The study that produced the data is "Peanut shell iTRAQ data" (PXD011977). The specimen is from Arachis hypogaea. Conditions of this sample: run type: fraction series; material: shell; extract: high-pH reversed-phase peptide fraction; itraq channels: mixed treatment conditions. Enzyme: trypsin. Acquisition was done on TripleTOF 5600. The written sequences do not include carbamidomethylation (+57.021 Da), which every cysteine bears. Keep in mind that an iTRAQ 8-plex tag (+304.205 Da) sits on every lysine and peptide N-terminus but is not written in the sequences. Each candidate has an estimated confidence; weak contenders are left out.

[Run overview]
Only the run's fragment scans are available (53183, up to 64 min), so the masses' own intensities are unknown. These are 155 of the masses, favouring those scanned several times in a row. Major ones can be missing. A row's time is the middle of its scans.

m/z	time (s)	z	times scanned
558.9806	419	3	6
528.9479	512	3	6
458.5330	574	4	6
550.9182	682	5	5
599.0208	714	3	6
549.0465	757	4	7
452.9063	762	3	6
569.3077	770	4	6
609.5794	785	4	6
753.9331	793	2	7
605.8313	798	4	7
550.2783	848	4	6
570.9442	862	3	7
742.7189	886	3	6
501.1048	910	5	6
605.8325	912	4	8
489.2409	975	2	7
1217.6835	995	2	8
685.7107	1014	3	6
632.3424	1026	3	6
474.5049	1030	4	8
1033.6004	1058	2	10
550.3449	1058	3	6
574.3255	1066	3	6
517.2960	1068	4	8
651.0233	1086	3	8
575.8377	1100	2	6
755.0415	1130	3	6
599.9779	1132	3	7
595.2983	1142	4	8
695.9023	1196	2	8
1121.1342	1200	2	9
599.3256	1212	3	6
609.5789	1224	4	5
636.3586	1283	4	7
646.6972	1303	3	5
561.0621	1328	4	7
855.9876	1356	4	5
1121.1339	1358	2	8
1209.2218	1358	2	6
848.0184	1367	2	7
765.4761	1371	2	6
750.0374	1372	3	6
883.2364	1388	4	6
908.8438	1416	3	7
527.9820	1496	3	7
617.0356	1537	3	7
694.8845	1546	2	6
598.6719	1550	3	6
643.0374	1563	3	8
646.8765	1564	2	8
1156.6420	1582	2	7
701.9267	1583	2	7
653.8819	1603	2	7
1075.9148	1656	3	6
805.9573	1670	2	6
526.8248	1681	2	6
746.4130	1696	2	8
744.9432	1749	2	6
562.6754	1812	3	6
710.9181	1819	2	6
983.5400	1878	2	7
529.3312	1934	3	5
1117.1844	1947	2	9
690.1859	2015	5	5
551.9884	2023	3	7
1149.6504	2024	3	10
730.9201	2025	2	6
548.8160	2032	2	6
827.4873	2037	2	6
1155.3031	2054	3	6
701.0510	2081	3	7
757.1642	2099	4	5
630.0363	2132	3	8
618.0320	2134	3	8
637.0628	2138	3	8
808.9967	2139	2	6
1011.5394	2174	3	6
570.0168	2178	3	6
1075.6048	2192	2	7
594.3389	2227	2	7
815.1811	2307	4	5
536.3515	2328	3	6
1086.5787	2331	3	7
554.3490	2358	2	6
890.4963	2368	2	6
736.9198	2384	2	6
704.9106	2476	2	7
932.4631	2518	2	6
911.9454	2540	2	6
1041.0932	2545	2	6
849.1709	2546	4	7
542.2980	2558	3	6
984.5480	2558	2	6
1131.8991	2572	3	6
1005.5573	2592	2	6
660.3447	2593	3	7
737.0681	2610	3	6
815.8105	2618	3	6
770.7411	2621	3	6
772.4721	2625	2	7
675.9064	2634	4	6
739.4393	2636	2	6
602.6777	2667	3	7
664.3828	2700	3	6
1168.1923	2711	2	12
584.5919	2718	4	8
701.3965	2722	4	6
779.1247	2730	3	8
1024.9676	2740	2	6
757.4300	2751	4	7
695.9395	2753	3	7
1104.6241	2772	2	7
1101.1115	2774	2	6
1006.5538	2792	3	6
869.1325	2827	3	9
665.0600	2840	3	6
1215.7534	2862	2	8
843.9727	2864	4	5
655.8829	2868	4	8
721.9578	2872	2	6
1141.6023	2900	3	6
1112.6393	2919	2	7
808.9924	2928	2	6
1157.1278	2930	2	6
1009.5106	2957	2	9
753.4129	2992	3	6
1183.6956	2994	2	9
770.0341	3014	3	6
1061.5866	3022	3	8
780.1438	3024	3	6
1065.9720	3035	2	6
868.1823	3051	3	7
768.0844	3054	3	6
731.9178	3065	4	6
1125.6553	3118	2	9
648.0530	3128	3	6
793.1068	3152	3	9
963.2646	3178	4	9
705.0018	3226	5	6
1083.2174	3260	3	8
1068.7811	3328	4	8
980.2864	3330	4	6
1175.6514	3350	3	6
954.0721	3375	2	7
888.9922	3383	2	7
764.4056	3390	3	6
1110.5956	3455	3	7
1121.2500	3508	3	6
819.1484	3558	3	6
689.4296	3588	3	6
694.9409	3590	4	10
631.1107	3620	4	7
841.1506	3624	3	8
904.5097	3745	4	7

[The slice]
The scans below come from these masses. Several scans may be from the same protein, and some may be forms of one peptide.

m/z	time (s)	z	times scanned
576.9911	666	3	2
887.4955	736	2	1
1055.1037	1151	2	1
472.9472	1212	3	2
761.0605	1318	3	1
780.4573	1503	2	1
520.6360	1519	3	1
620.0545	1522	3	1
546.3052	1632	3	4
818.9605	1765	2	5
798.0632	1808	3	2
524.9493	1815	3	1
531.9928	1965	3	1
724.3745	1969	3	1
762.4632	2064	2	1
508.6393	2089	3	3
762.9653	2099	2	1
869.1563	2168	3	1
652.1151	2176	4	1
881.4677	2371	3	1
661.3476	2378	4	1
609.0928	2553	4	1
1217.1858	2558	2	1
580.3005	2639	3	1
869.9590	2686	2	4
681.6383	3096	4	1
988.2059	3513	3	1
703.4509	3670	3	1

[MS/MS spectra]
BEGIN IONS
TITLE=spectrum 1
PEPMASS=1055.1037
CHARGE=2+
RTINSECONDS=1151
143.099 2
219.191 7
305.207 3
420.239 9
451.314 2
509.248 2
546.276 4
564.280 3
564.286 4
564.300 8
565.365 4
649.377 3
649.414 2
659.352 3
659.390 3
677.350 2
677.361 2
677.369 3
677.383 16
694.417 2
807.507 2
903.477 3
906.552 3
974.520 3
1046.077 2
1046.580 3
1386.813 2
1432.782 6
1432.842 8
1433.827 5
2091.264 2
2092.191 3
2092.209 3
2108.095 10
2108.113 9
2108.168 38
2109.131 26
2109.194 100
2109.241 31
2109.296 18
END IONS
Rank 1: DGSIPEAGTAVIENK
P(correct): 99%
Protein: Chalcone-flavonone isomerase family protein (Ahy_B09g099540, A0A444XU33)
Assignments: b1 = 420.239 | y1 = 451.314 | b3-H2O = 546.276 | b3 = 564.286 | y2 = 565.365 | b4 = 677.383 | y3 = 694.417 | b6 = 903.477 | y5 = 906.552 | b7 = 974.520 | prec-H2O²⁺ = 1046.077 | prec-NH3²⁺ = 1046.580 | y11 = 1432.782

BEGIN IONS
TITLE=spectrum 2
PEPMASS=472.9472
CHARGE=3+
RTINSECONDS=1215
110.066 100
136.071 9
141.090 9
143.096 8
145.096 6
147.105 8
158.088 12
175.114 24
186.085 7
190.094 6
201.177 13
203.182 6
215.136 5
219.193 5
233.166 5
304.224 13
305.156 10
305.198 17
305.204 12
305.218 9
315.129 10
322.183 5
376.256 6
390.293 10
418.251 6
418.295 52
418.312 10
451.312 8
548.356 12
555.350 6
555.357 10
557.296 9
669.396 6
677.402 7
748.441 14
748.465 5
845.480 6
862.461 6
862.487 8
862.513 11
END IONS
Rank 1: IHNAEILFR
P(correct): 99%
Protein: Developmentally-regulated G-protein (Ahy_B09g095789, A0A444XHH6)
Assignments: y2-NH3 = 305.156 | internal NAE = 315.129 | y2 = 322.183 | y3-NH3 = 418.251 | b1 = 418.295 | y4 = 548.356 | b2 = 555.357 | b3 = 669.396 | y5 = 677.402 | y6 = 748.441 | y7 = 862.487

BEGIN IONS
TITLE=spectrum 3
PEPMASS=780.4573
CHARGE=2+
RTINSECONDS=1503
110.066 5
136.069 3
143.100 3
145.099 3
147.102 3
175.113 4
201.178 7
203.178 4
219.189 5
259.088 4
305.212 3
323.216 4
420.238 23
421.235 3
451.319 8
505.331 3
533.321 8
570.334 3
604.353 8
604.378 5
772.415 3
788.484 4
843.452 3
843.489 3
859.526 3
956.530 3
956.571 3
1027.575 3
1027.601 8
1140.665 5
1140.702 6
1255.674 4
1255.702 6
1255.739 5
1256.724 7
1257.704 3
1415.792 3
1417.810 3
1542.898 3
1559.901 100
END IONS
Rank 1: DIAIAAMGPIQR
P(correct): 99%
Protein: mitochondrial processing peptidase (Ahy_A07g035393, A0A445CDV5)
Assignments: intact tag = 305.212 | b1 = 420.238 | a2 = 505.331 | b2 = 533.321 | y5 = 570.334 | b3 = 604.353 | y7 = 772.415 | b5 = 788.484 | y8 = 843.452 | b6 = 859.526 | y9 = 956.530 | y10 = 1027.575 | y11 = 1140.665 | b10 = 1257.704

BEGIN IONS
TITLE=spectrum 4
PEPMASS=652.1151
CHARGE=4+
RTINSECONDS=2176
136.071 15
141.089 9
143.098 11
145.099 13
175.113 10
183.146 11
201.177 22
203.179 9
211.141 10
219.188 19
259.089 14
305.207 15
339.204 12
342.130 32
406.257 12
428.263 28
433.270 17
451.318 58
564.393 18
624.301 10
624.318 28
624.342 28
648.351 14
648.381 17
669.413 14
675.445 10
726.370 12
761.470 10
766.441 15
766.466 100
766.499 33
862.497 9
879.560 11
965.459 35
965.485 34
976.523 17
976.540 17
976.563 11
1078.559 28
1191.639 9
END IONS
Rank 1: QSQITNPFGSSDVTFQLK
P(correct): 90%
Protein: PWWP domain-containing protein (Ahy_B05g074535, A0A444YZ68)
Assignments: b1 = 433.270 | y1 = 451.318 | y2 = 564.393 | b3 = 648.351 | y3-NH3 = 675.445 | b5 = 862.497 | b6 = 976.540 | y17-NH3²⁺ = 1078.559

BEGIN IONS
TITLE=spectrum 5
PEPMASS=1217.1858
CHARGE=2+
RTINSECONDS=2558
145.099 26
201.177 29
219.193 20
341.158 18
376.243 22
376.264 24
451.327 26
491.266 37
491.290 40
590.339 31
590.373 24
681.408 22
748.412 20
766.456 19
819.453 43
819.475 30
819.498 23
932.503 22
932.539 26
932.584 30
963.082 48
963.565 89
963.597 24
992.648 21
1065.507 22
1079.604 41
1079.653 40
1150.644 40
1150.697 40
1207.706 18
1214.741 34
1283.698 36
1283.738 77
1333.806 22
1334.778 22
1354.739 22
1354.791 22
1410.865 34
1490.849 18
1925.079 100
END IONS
Rank 1: ADVSAAIFAPGWVYETK
P(correct): 99%
Protein: mannosyl-glycoprotein endo-beta-N-acetylglucosaminidase (Ahy_B07g088062, A0A444YDK8)
Assignments: internal PGW = 341.158 | b1 = 376.243 | b3 = 590.339 | y3 = 681.408 | b5 = 748.412 | b6 = 819.453 | b7 = 932.539 | b8 = 1079.604 | b9 = 1150.644 | y8 = 1283.698 | y9 = 1354.739 | y15-H2O = 1925.079

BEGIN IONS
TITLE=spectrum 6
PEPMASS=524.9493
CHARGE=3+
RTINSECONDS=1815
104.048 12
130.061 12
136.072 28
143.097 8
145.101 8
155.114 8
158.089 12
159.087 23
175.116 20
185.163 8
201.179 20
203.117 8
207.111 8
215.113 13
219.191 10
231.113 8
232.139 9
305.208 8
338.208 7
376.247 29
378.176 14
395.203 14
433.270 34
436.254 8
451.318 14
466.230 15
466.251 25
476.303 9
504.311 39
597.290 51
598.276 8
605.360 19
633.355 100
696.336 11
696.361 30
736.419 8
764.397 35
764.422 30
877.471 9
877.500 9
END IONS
Rank 1: AGAEMLVMAYGR
P(correct): 99%
Protein: NAD(P)-binding domain-containing protein (Ahy_A07g031382, A0A445C3P3)
Assignments: y1 = 175.116 | y2-NH3 = 215.113 | y2 = 232.139 | b1 = 376.247 | y3-NH3 = 378.176 | y3 = 395.203 | b2 = 433.270 | b3 = 504.311 | y5 = 597.290 | a4 = 605.360 | b4 = 633.355 | y6 = 696.361 | b5 = 764.397 | b6 = 877.471

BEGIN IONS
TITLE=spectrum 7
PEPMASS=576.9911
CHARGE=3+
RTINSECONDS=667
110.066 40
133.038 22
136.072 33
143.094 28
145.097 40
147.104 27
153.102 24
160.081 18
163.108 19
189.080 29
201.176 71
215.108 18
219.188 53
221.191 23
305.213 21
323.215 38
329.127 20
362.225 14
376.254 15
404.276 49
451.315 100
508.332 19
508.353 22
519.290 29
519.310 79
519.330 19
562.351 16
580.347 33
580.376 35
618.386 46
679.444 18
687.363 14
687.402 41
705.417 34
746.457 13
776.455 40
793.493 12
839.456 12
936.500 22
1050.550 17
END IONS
Rank 1: VDVSACNVEK
P(correct): 99%
Protein: 60S ribosomal protein L6 (Ahy_B06g084108, A0A444YQZ9)
Assignments: intact tag = 305.213 | b1 = 404.276 | y1 = 451.315 | b2 = 519.310 | y2-H2O = 562.351 | y2 = 580.376 | b3 = 618.386 | y3 = 679.444 | b4-H2O = 687.402 | b4 = 705.417 | b5 = 776.455 | y4 = 793.493 | b6 = 936.500

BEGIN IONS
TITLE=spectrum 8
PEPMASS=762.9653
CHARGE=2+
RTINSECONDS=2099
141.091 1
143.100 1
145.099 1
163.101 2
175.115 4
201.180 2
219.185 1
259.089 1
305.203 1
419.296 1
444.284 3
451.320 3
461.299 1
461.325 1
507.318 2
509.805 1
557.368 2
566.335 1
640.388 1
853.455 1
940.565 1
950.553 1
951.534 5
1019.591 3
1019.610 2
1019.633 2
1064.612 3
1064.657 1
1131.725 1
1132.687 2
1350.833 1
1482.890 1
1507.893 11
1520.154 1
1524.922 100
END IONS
Rank 1: RIPFAELFAR selected as M+1
P(correct): 75%
Protein: mitochondrial processing peptidase (Ahy_A07g035393, A0A445CDV5), if the peptide is right
Assignments: y1 = 175.115 | b6²⁺ = 509.805 | b2-NH3 = 557.368 | b7²⁺ = 566.335 | y7 = 853.455

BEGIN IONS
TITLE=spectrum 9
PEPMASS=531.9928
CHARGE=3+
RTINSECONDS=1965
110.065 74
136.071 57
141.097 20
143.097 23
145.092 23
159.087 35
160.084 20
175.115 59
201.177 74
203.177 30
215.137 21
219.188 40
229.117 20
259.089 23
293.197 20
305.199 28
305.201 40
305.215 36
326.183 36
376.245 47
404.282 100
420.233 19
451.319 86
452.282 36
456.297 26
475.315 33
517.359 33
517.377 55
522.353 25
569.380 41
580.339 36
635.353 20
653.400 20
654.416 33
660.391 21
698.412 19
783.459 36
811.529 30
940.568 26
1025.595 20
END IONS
Rank 1: VLHELELLPAR
P(correct): 99%
Protein: Glutamate decarboxylase (Ahy_A07g032217, A0A444YCC5)
Assignments: y3-NH3 = 326.183 | b1 = 404.282 | y4 = 456.297 | b2 = 517.359 | y5 = 569.380 | b3 = 654.416 | y6 = 698.412 | b4 = 783.459 | b6 = 1025.595

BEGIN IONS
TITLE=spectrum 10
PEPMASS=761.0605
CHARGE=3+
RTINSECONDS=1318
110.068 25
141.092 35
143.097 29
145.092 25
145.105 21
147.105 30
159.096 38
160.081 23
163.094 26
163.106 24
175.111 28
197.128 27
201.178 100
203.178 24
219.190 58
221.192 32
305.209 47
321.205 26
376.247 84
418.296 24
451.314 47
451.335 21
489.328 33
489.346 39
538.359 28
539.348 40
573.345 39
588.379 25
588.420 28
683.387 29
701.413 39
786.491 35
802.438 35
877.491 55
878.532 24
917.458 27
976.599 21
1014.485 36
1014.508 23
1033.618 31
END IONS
Rank 1: unassigned

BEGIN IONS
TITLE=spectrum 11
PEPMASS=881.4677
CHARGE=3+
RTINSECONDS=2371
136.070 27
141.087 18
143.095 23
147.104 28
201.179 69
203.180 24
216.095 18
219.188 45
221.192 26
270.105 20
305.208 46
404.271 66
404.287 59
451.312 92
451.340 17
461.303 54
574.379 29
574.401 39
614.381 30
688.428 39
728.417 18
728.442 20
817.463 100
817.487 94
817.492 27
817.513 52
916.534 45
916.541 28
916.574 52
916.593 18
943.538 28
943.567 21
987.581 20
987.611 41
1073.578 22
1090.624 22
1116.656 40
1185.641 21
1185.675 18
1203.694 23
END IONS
Rank 1: VGINEVAESMM(ox)AFNTNYK
P(correct): 60%
Alternatives: VGINEVAESM(ox)MAFNTNYK (prob. 40%)
Protein: mitochondrial processing peptidase (Ahy_A07g035393, A0A445CDV5)
Assignments under the best match: b1 = 404.287 | y1 = 451.312 | b2 = 461.303 | b3 = 574.379 | y2 = 614.381 | b4 = 688.428 | y3 = 728.417 | b5 = 817.463 | b6 = 916.541 | b7 = 987.581 | y6-NH3 = 1073.578 | b9-H2O = 1185.641

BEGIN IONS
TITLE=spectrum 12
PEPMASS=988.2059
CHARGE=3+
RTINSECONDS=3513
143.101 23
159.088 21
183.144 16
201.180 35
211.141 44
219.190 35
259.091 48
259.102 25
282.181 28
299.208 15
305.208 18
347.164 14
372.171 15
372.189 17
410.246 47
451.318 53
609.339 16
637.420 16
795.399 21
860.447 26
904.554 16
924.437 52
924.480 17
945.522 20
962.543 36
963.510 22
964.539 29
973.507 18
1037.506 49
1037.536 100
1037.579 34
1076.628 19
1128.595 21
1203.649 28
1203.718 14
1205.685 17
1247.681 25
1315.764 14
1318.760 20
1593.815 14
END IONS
Rank 1: M(ox)LDDEIPLAQFAVAFEGASWK
P(correct): 90%
Protein: mitochondrial processing peptidase (Ahy_A07g035393, A0A445CDV5)
Assignments: internal PLA = 282.181 | y1 = 451.318 | b4 = 795.399 | b5 = 924.437 | y15²⁺ = 963.510 | b6 = 1037.506 | y7 = 1128.595 | b11 = 1593.815

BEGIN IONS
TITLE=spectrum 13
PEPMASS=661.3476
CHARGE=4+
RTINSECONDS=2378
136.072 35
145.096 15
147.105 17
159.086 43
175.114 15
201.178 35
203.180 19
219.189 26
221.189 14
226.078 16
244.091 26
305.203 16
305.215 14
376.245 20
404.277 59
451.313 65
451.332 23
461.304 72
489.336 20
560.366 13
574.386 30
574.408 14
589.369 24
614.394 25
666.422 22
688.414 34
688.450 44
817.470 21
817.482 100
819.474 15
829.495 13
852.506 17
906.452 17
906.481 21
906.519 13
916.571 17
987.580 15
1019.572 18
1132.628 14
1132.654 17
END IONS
Rank 1: VGINEVAESMM(ox)AFNTNYK
P(correct): 45%
Alternatives: VGINEVAESM(ox)MAFNTNYK (prob. 45%)
Protein: mitochondrial processing peptidase (Ahy_A07g035393, A0A445CDV5)
Assignments under the best match: b1 = 404.277 | y1 = 451.313 | b2 = 461.304 | b3 = 574.386 | b5 = 817.470 | b7 = 987.580

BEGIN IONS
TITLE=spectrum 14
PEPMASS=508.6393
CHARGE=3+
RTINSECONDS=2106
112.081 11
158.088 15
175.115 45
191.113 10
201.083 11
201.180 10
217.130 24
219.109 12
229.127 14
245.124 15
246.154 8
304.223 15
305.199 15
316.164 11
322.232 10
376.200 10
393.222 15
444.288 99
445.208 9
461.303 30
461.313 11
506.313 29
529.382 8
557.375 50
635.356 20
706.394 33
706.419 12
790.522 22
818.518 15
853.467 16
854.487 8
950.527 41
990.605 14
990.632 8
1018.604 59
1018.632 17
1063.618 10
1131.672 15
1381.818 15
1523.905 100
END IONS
Rank 1: RIPFAELFAR
P(correct): 99%
Protein: mitochondrial processing peptidase (Ahy_A07g035393, A0A445CDV5)
Assignments: y2-NH3 = 229.127 | y2 = 246.154 | y3-NH3 = 376.200 | y3 = 393.222 | internal PFAE = 445.208 | b1 = 461.313 | y4 = 506.313 | b2-NH3 = 557.375 | y5 = 635.356 | y6 = 706.394 | b4 = 818.518 | y7 = 853.467 | y8 = 950.527 | a6 = 990.605 | b6 = 1018.604 | y9 = 1063.618 | b7 = 1131.672 | prec = 1523.905

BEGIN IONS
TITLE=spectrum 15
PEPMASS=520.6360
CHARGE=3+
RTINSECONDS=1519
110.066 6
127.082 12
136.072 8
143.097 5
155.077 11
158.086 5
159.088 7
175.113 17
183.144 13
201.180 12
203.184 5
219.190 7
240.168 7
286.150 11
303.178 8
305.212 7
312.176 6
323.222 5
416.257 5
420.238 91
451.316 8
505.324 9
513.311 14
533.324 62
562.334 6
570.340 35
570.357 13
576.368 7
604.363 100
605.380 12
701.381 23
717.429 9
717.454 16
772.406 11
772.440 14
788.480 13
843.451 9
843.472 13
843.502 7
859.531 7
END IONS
The same neutral mass as scan 3, in a different charge state and at about the same time. Shared peaks include scan 3's b1, b2, b3, b5, b6, y5, y7 and y8.
Rank 1: DIAIAAMGPIQR
P(correct): 99%
Protein: mitochondrial processing peptidase (Ahy_A07g035393, A0A445CDV5)
Assignments: y2-NH3 = 286.150 | y2 = 303.178 | intact tag = 305.212 | y3 = 416.257 | b1 = 420.238 | a2 = 505.324 | y4 = 513.311 | b2 = 533.324 | y5 = 570.340 | a3 = 576.368 | b3 = 604.363 | y6 = 701.381 | b4 = 717.454 | y7 = 772.406 | b5 = 788.480 | y8 = 843.451 | b6 = 859.531

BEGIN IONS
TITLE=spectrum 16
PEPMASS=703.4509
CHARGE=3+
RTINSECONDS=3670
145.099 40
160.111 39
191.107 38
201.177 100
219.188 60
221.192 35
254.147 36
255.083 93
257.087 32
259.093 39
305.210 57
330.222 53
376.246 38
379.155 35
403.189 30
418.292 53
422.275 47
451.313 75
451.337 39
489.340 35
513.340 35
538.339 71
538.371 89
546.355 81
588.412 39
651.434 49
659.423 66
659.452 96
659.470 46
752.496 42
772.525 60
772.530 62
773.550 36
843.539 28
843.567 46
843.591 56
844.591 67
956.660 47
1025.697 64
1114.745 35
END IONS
Rank 1: IQLLALSALETLSK
P(correct): 99%
Protein: TOM1-like protein (Ahy_A07g033859, A0A445CAC1)
Assignments: b1 = 418.292 | y1 = 451.313 | b2 = 546.355 | y3 = 651.434 | b3 = 659.452 | y4 = 752.496 | b4 = 772.525 | b5 = 843.567 | b6 = 956.660

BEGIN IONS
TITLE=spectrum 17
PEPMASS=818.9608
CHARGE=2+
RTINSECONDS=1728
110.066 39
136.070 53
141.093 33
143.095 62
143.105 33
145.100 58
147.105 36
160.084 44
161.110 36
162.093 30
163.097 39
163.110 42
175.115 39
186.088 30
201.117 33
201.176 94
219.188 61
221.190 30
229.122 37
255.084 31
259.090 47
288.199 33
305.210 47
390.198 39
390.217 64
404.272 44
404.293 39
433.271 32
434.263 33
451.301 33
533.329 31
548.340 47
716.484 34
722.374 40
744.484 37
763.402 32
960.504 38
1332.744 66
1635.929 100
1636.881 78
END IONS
Rank 1: TATVGVWIDAGSR
P(correct): 60%
Protein: mitochondrial processing peptidase (Ahy_A07g035393, A0A445CDV5), if the peptide is right
Assignments: intact tag = 305.210 | y4 = 390.217 | y9 = 960.504

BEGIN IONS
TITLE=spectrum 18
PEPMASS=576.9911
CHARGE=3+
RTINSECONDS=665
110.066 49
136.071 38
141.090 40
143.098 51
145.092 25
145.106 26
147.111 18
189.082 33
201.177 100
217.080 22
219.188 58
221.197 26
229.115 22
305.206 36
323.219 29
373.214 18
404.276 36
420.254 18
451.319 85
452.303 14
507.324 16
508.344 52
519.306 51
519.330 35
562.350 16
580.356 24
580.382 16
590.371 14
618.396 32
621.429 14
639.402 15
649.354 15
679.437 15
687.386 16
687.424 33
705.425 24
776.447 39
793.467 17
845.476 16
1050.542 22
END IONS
Same precursor as scan 7 and at about the same time. The peaks in common include that scan's b1, b2, b5, y1 and y3.
Rank 1: VDVSACNVEK
P(correct): 99%
Protein: 60S ribosomal protein L6 (Ahy_B06g084108, A0A444YQZ9)
Assignments: b1 = 404.276 | y1 = 451.319 | b2 = 519.306 | y2-H2O = 562.350 | y2 = 580.356 | a3 = 590.371 | y3 = 679.437 | b4-H2O = 687.386 | b5 = 776.447 | y4 = 793.467

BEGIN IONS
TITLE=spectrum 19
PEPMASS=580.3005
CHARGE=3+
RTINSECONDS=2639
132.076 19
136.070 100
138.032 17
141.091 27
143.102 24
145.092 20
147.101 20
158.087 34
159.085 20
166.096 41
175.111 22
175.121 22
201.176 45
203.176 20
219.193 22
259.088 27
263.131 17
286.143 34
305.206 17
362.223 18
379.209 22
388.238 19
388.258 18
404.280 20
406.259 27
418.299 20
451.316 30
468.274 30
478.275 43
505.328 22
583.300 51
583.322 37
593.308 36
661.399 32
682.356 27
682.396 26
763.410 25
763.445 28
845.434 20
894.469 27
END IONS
Rank 1: YDVYMGIDVFGR
P(correct): 99%
Protein: mannosyl-glycoprotein endo-beta-N-acetylglucosaminidase (Ahy_B07g088062, A0A444YDK8)
Assignments: y1 = 175.121 | y3 = 379.209 | b1 = 468.274 | y4 = 478.275 | b2 = 583.300 | y5 = 593.308 | y7 = 763.410 | b4 = 845.434

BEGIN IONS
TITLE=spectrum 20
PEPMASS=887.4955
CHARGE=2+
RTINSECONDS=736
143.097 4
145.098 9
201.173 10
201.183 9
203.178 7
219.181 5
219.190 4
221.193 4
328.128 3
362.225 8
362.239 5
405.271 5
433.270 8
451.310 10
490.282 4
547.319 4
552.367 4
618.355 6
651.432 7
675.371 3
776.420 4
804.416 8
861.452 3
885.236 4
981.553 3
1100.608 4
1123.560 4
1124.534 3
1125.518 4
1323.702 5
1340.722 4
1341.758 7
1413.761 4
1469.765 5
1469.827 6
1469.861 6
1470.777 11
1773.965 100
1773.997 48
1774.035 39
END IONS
Rank 1: GAGGAGEGFDVTK
P(correct): 99%
Protein: 60S ribosomal protein L6 (Ahy_B06g084108, A0A444YQZ9)
Assignments: b1 = 362.239 | a2 = 405.271 | b2 = 433.270 | y1 = 451.310 | b4 = 547.319 | y2 = 552.367 | b5 = 618.355 | y3 = 651.432 | b6 = 675.371 | a7 = 776.420 | b7 = 804.416 | b8 = 861.452 | y11-H2O = 1323.702 | prec = 1773.965

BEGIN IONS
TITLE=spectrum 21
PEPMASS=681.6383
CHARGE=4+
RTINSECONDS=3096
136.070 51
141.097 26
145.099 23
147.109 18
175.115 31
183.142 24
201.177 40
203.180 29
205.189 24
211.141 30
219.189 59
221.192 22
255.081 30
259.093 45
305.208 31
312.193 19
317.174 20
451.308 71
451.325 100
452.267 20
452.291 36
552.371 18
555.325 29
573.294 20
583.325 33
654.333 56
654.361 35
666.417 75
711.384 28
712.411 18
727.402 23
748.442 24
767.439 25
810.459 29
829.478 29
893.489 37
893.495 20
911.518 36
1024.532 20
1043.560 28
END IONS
Rank 1: FMQVTMILPLTGQQYSQK selected as M+2
P(correct): 85%
Protein: Chalcone-flavonone isomerase family protein (Ahy_B09g099540, A0A444XU33)
Assignments: internal PLT = 312.193 | y1 = 451.325 | b1 = 452.291 | a2 = 555.325 | b2 = 583.325 | y3 = 666.417 | b3 = 711.384 | y10²⁺ = 727.402 | b4 = 810.459 | y4 = 829.478 | b5-H2O = 893.489 | b5 = 911.518 | b6-H2O = 1024.532

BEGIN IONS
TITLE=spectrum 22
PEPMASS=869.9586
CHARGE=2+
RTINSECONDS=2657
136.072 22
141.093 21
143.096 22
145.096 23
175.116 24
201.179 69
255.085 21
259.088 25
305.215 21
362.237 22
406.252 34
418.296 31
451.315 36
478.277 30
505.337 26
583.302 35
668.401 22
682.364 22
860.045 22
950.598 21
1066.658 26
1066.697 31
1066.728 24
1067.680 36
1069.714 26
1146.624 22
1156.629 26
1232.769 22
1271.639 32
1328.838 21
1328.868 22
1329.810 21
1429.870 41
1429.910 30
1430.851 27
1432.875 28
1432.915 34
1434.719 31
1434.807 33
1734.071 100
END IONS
The same neutral mass as scan 19, at another charge and at about the same time. The peaks in common include that scan's b2, y1 and y4.
Rank 1: YDVYMGIDVFGR
P(correct): 90%
Protein: mannosyl-glycoprotein endo-beta-N-acetylglucosaminidase (Ahy_B07g088062, A0A444YDK8)
Assignments: y1 = 175.116 | intact tag = 305.215 | y4 = 478.277 | b2 = 583.302 | b3 = 682.364

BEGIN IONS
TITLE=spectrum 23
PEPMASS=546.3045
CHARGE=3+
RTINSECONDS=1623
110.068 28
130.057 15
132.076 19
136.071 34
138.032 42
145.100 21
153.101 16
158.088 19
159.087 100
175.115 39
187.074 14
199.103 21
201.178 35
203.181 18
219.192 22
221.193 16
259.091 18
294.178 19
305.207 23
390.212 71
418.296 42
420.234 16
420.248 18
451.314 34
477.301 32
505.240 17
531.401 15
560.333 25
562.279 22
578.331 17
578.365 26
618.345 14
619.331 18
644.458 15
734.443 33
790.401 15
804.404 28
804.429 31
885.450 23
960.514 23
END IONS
Rank 1: TATVGVWIDAGSR
P(correct): 90%
Protein: mitochondrial processing peptidase (Ahy_A07g035393, A0A445CDV5)
Assignments: y4 = 390.212 | b2 = 477.301 | y5 = 505.240 | b3-H2O = 560.333 | b5 = 734.443 | y7 = 804.404

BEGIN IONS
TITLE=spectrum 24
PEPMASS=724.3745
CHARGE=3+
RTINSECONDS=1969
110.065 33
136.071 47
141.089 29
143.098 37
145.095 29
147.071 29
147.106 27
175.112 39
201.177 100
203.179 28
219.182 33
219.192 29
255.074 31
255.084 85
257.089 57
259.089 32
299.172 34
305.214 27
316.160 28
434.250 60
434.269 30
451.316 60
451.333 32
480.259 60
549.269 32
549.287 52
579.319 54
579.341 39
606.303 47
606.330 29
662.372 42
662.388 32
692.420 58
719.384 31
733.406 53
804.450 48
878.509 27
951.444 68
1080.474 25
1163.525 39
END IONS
Rank 1: EGDETDETLNAIVFTGR
P(correct): 90%
Protein: PWWP domain-containing protein (Ahy_B05g074535, A0A444YZ68)
Assignments: intact tag = 305.214 | y3-NH3 = 316.160 | b1 = 434.250 | y4 = 480.259 | y5 = 579.319 | b3 = 606.303 | y6 = 692.420 | b7 = 1080.474

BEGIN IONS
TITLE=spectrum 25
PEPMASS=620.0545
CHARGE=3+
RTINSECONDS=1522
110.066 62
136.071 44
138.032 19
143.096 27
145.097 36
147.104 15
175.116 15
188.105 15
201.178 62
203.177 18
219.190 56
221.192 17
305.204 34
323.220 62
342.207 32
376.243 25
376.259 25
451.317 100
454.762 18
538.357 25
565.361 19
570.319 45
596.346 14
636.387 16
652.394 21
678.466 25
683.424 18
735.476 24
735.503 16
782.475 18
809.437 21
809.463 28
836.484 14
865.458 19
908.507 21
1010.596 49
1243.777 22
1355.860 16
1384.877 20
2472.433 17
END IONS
Rank 1: AHGLVLDLGGGLK
P(correct): 99%
Protein: Polyribonucleotide nucleotidyltransferase 2, mitochondrial (Ahy_A05g023460, A0A445D3J6)
Assignments: b4²⁺ = 342.207 | b1 = 376.243 | y1 = 451.317 | b3 = 570.319 | y10-NH3²⁺ = 636.387 | b4 = 683.424 | y5 = 735.476 | b5 = 782.475 | b7 = 1010.596

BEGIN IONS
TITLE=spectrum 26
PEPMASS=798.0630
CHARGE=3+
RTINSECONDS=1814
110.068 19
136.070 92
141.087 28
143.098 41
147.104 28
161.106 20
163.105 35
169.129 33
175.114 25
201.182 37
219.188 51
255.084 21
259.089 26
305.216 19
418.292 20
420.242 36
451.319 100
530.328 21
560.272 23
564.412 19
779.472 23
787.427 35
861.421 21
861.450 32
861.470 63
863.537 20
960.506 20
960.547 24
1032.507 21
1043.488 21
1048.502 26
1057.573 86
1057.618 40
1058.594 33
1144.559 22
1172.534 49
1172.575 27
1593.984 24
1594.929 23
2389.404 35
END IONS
Rank 1: N(deam)YVDMDEYPVTTELQNR
P(correct): 60%
Protein: Glutamate decarboxylase (Ahy_A07g032217, A0A444YCC5), if the peptide is right
Assignments: b1 = 420.242 | y7 = 861.450 | y8 = 960.506 | y9 = 1057.573

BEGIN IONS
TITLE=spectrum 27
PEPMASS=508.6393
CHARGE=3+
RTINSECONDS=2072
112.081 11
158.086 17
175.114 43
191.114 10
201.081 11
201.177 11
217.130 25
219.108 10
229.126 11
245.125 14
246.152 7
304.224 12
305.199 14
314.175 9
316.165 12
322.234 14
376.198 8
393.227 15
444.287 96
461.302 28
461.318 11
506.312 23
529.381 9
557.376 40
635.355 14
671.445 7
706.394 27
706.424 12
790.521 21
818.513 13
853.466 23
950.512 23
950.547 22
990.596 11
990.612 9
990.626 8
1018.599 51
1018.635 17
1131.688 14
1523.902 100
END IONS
Same precursor as scan 14. Shared peaks include that scan's b7, y2, y3, y4, y5, y6, y7 and y8.
Rank 1: RIPFAELFAR
P(correct): 99%
Protein: mitochondrial processing peptidase (Ahy_A07g035393, A0A445CDV5)
Assignments: y2-NH3 = 229.126 | y2 = 246.152 | internal AEL = 314.175 | internal PFA = 316.165 | y3-NH3 = 376.198 | y3 = 393.227 | b1 = 461.318 | y4 = 506.312 | b2-NH3 = 557.376 | y5 = 635.355 | b3 = 671.445 | y6 = 706.394 | b4 = 818.513 | y7 = 853.466 | y8 = 950.512 | a6 = 990.612 | b6 = 1018.599 | b7 = 1131.688 | prec = 1523.902

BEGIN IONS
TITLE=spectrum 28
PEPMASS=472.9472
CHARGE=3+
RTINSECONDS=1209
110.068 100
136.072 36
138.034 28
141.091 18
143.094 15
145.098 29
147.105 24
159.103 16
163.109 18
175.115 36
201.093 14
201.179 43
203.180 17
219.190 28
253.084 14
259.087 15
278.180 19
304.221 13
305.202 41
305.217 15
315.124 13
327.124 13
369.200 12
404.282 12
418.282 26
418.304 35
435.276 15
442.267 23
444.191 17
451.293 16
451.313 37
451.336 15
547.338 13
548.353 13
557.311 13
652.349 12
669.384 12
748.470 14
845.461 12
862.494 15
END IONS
The same precursor as scan 2 and at about the same time. Shared peaks include scan 2's b1, y4 and y7.
Rank 1: IHNAEILFR
P(correct): 90%
Protein: Developmentally-regulated G-protein (Ahy_B09g095789, A0A444XHH6)
Assignments: b2²⁺ = 278.180 | intact tag = 305.217 | b1 = 418.304 | y3 = 435.276 | y4 = 548.353 | y7-NH3 = 845.461 | y7 = 862.494

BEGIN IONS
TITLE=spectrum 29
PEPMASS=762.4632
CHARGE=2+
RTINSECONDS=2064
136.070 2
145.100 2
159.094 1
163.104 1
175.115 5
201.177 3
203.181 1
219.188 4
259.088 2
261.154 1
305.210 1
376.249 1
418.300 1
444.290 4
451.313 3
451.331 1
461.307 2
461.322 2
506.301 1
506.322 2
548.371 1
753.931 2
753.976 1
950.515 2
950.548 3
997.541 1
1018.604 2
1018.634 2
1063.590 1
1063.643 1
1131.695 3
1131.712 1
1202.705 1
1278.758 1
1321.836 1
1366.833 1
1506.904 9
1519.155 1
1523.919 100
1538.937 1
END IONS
Same neutral mass as scan 14, in a different charge state. Recurring here: scan 14's b1, b6, b7, y4 and y8.
Rank 1: RIPFAELFAR
P(correct): 90%
Protein: mitochondrial processing peptidase (Ahy_A07g035393, A0A445CDV5)
Assignments: b1 = 461.307 | y4 = 506.301 | prec-NH3²⁺ = 753.931 | y8 = 950.515 | b6 = 1018.604 | y9 = 1063.590 | b7 = 1131.695 | b8 = 1278.758

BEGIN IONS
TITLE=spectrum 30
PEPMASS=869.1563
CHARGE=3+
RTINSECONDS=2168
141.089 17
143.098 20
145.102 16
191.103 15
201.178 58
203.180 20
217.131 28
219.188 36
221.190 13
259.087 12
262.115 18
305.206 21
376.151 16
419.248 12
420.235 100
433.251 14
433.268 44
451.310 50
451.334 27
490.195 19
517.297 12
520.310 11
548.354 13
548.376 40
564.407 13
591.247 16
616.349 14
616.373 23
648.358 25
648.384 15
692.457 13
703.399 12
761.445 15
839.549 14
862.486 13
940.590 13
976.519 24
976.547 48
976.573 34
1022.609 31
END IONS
Same neutral mass as scan 4, at another charge and at about the same time. The peaks in common include that scan's b1, b3, b5, b6, y1 and y2.
Rank 1: QSQITNPFGSSDVTFQLK
P(correct): 99%
Protein: PWWP domain-containing protein (Ahy_B05g074535, A0A444YZ68)
Assignments: b1 = 433.268 | y1 = 451.310 | b2 = 520.310 | y2 = 564.407 | b3 = 648.358 | y3 = 692.457 | b4 = 761.445 | b5 = 862.486 | y5 = 940.590 | b6 = 976.547 | y6-NH3 = 1022.609

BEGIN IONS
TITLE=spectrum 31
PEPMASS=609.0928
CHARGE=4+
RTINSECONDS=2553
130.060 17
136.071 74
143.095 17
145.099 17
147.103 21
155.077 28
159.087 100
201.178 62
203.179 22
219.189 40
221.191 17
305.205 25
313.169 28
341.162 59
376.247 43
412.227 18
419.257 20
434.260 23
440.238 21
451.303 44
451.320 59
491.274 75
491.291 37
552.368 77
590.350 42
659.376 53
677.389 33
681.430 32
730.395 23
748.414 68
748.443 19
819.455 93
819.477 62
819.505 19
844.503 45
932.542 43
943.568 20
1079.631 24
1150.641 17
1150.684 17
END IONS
The same neutral mass as scan 5, at another charge and at about the same time. Shared peaks include that scan's b1, b3, b5, b6, b7 and b9.
Rank 1: ADVSAAIFAPGWVYETK
P(correct): 99%
Protein: mannosyl-glycoprotein endo-beta-N-acetylglucosaminidase (Ahy_B07g088062, A0A444YDK8)
Assignments: internal PGW = 341.162 | b1 = 376.247 | y1 = 451.320 | b2 = 491.274 | y2 = 552.368 | b3 = 590.350 | b4-H2O = 659.376 | b4 = 677.389 | b5-H2O = 730.395 | b5 = 748.414 | b6 = 819.455 | b7 = 932.542 | b9 = 1150.641

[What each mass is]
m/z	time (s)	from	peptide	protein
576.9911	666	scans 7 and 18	VDVSACNVEK	60S ribosomal protein L6 (A0A444YQZ9)
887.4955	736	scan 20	GAGGAGEGFDVTK	60S ribosomal protein L6 (A0A444YQZ9)
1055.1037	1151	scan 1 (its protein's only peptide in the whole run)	DGSIPEAGTAVIENK	Chalcone-flavonone isomerase family protein (A0A444XU33) (rests on one peptide)
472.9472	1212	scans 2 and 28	IHNAEILFR	Developmentally-regulated G-protein (A0A444XHH6)
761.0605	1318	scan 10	unknown	-
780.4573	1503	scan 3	DIAIAAMGPIQR	mitochondrial processing peptidase (A0A445CDV5)
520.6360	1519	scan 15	DIAIAAMGPIQR	mitochondrial processing peptidase (A0A445CDV5)
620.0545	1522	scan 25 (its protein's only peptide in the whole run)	AHGLVLDLGGGLK	Polyribonucleotide nucleotidyltransferase 2, mitochondrial (A0A445D3J6) (rests on one peptide)
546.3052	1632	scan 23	TATVGVWIDAGSR	mitochondrial processing peptidase (A0A445CDV5)
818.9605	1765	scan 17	TATVGVWIDAGSR (uncertain)	mitochondrial processing peptidase (A0A445CDV5), if the peptide is right
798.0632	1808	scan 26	N(deam)YVDMDEYPVTTELQNR (uncertain)	Glutamate decarboxylase (A0A444YCC5), if the peptide is right
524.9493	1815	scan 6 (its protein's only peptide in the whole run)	AGAEMLVMAYGR	NAD(P)-binding domain-containing protein (A0A445C3P3) (rests on one peptide)
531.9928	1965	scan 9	VLHELELLPAR	Glutamate decarboxylase (A0A444YCC5)
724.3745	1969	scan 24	EGDETDETLNAIVFTGR	PWWP domain-containing protein (A0A444YZ68)
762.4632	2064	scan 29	RIPFAELFAR	mitochondrial processing peptidase (A0A445CDV5)
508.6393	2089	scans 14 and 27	RIPFAELFAR	mitochondrial processing peptidase (A0A445CDV5)
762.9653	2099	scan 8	RIPFAELFAR selected as M+1 (uncertain)	mitochondrial processing peptidase (A0A445CDV5), if the peptide is right
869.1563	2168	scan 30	QSQITNPFGSSDVTFQLK	PWWP domain-containing protein (A0A444YZ68)
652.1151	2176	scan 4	QSQITNPFGSSDVTFQLK	PWWP domain-containing protein (A0A444YZ68)
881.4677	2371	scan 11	VGINEVAESMM(ox)AFNTNYK (site uncertain)	mitochondrial processing peptidase (A0A445CDV5)
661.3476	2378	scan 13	VGINEVAESMM(ox)AFNTNYK (site uncertain)	mitochondrial processing peptidase (A0A445CDV5)
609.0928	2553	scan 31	ADVSAAIFAPGWVYETK	mannosyl-glycoprotein endo-beta-N-acetylglucosaminidase (A0A444YDK8)
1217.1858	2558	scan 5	ADVSAAIFAPGWVYETK	mannosyl-glycoprotein endo-beta-N-acetylglucosaminidase (A0A444YDK8)
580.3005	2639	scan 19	YDVYMGIDVFGR	mannosyl-glycoprotein endo-beta-N-acetylglucosaminidase (A0A444YDK8)
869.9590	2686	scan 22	YDVYMGIDVFGR	mannosyl-glycoprotein endo-beta-N-acetylglucosaminidase (A0A444YDK8)
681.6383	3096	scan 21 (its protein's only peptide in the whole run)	FMQVTMILPLTGQQYSQK selected as M+2	Chalcone-flavonone isomerase family protein (A0A444XU33) (rests on one peptide)
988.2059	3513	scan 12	M(ox)LDDEIPLAQFAVAFEGASWK	mitochondrial processing peptidase (A0A445CDV5)
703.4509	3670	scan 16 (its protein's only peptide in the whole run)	IQLLALSALETLSK	TOM1-like protein (A0A445CAC1) (rests on one peptide)

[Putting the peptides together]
- Scans 1 and 21: 2 peptides of Chalcone-flavonone isomerase family protein (Ahy_B09g099540, A0A444XU33). These scans cover residues 94-111 and 169-183 of its 255 residues.
- Scans 3, 11, 12, 13, 14, 15, 23, 27 and 29: 5 peptides of mitochondrial processing peptidase (Ahy_A07g035393, A0A445CDV5). These scans cover residues 117-129, 327-347, 382-399, 473-482 and 503-514 of its 530 residues. Scans 8 and 17 may belong here too.
- Scans 4, 24 and 30: 2 peptides of PWWP domain-containing protein (Ahy_B05g074535, A0A444YZ68). These scans cover residues 454-470 and 786-803 of its 889 residues.
- Scans 5, 19, 22 and 31: 2 peptides of mannosyl-glycoprotein endo-beta-N-acetylglucosaminidase (Ahy_B07g088062, A0A444YDK8). These scans cover residues 745-756 and 776-792 of its 1145 residues.
- Scans 7, 18 and 20: 2 peptides of 60S ribosomal protein L6 (Ahy_B06g084108, A0A444YQZ9). These scans cover residues 147-156 and 267-279 of its 534 residues.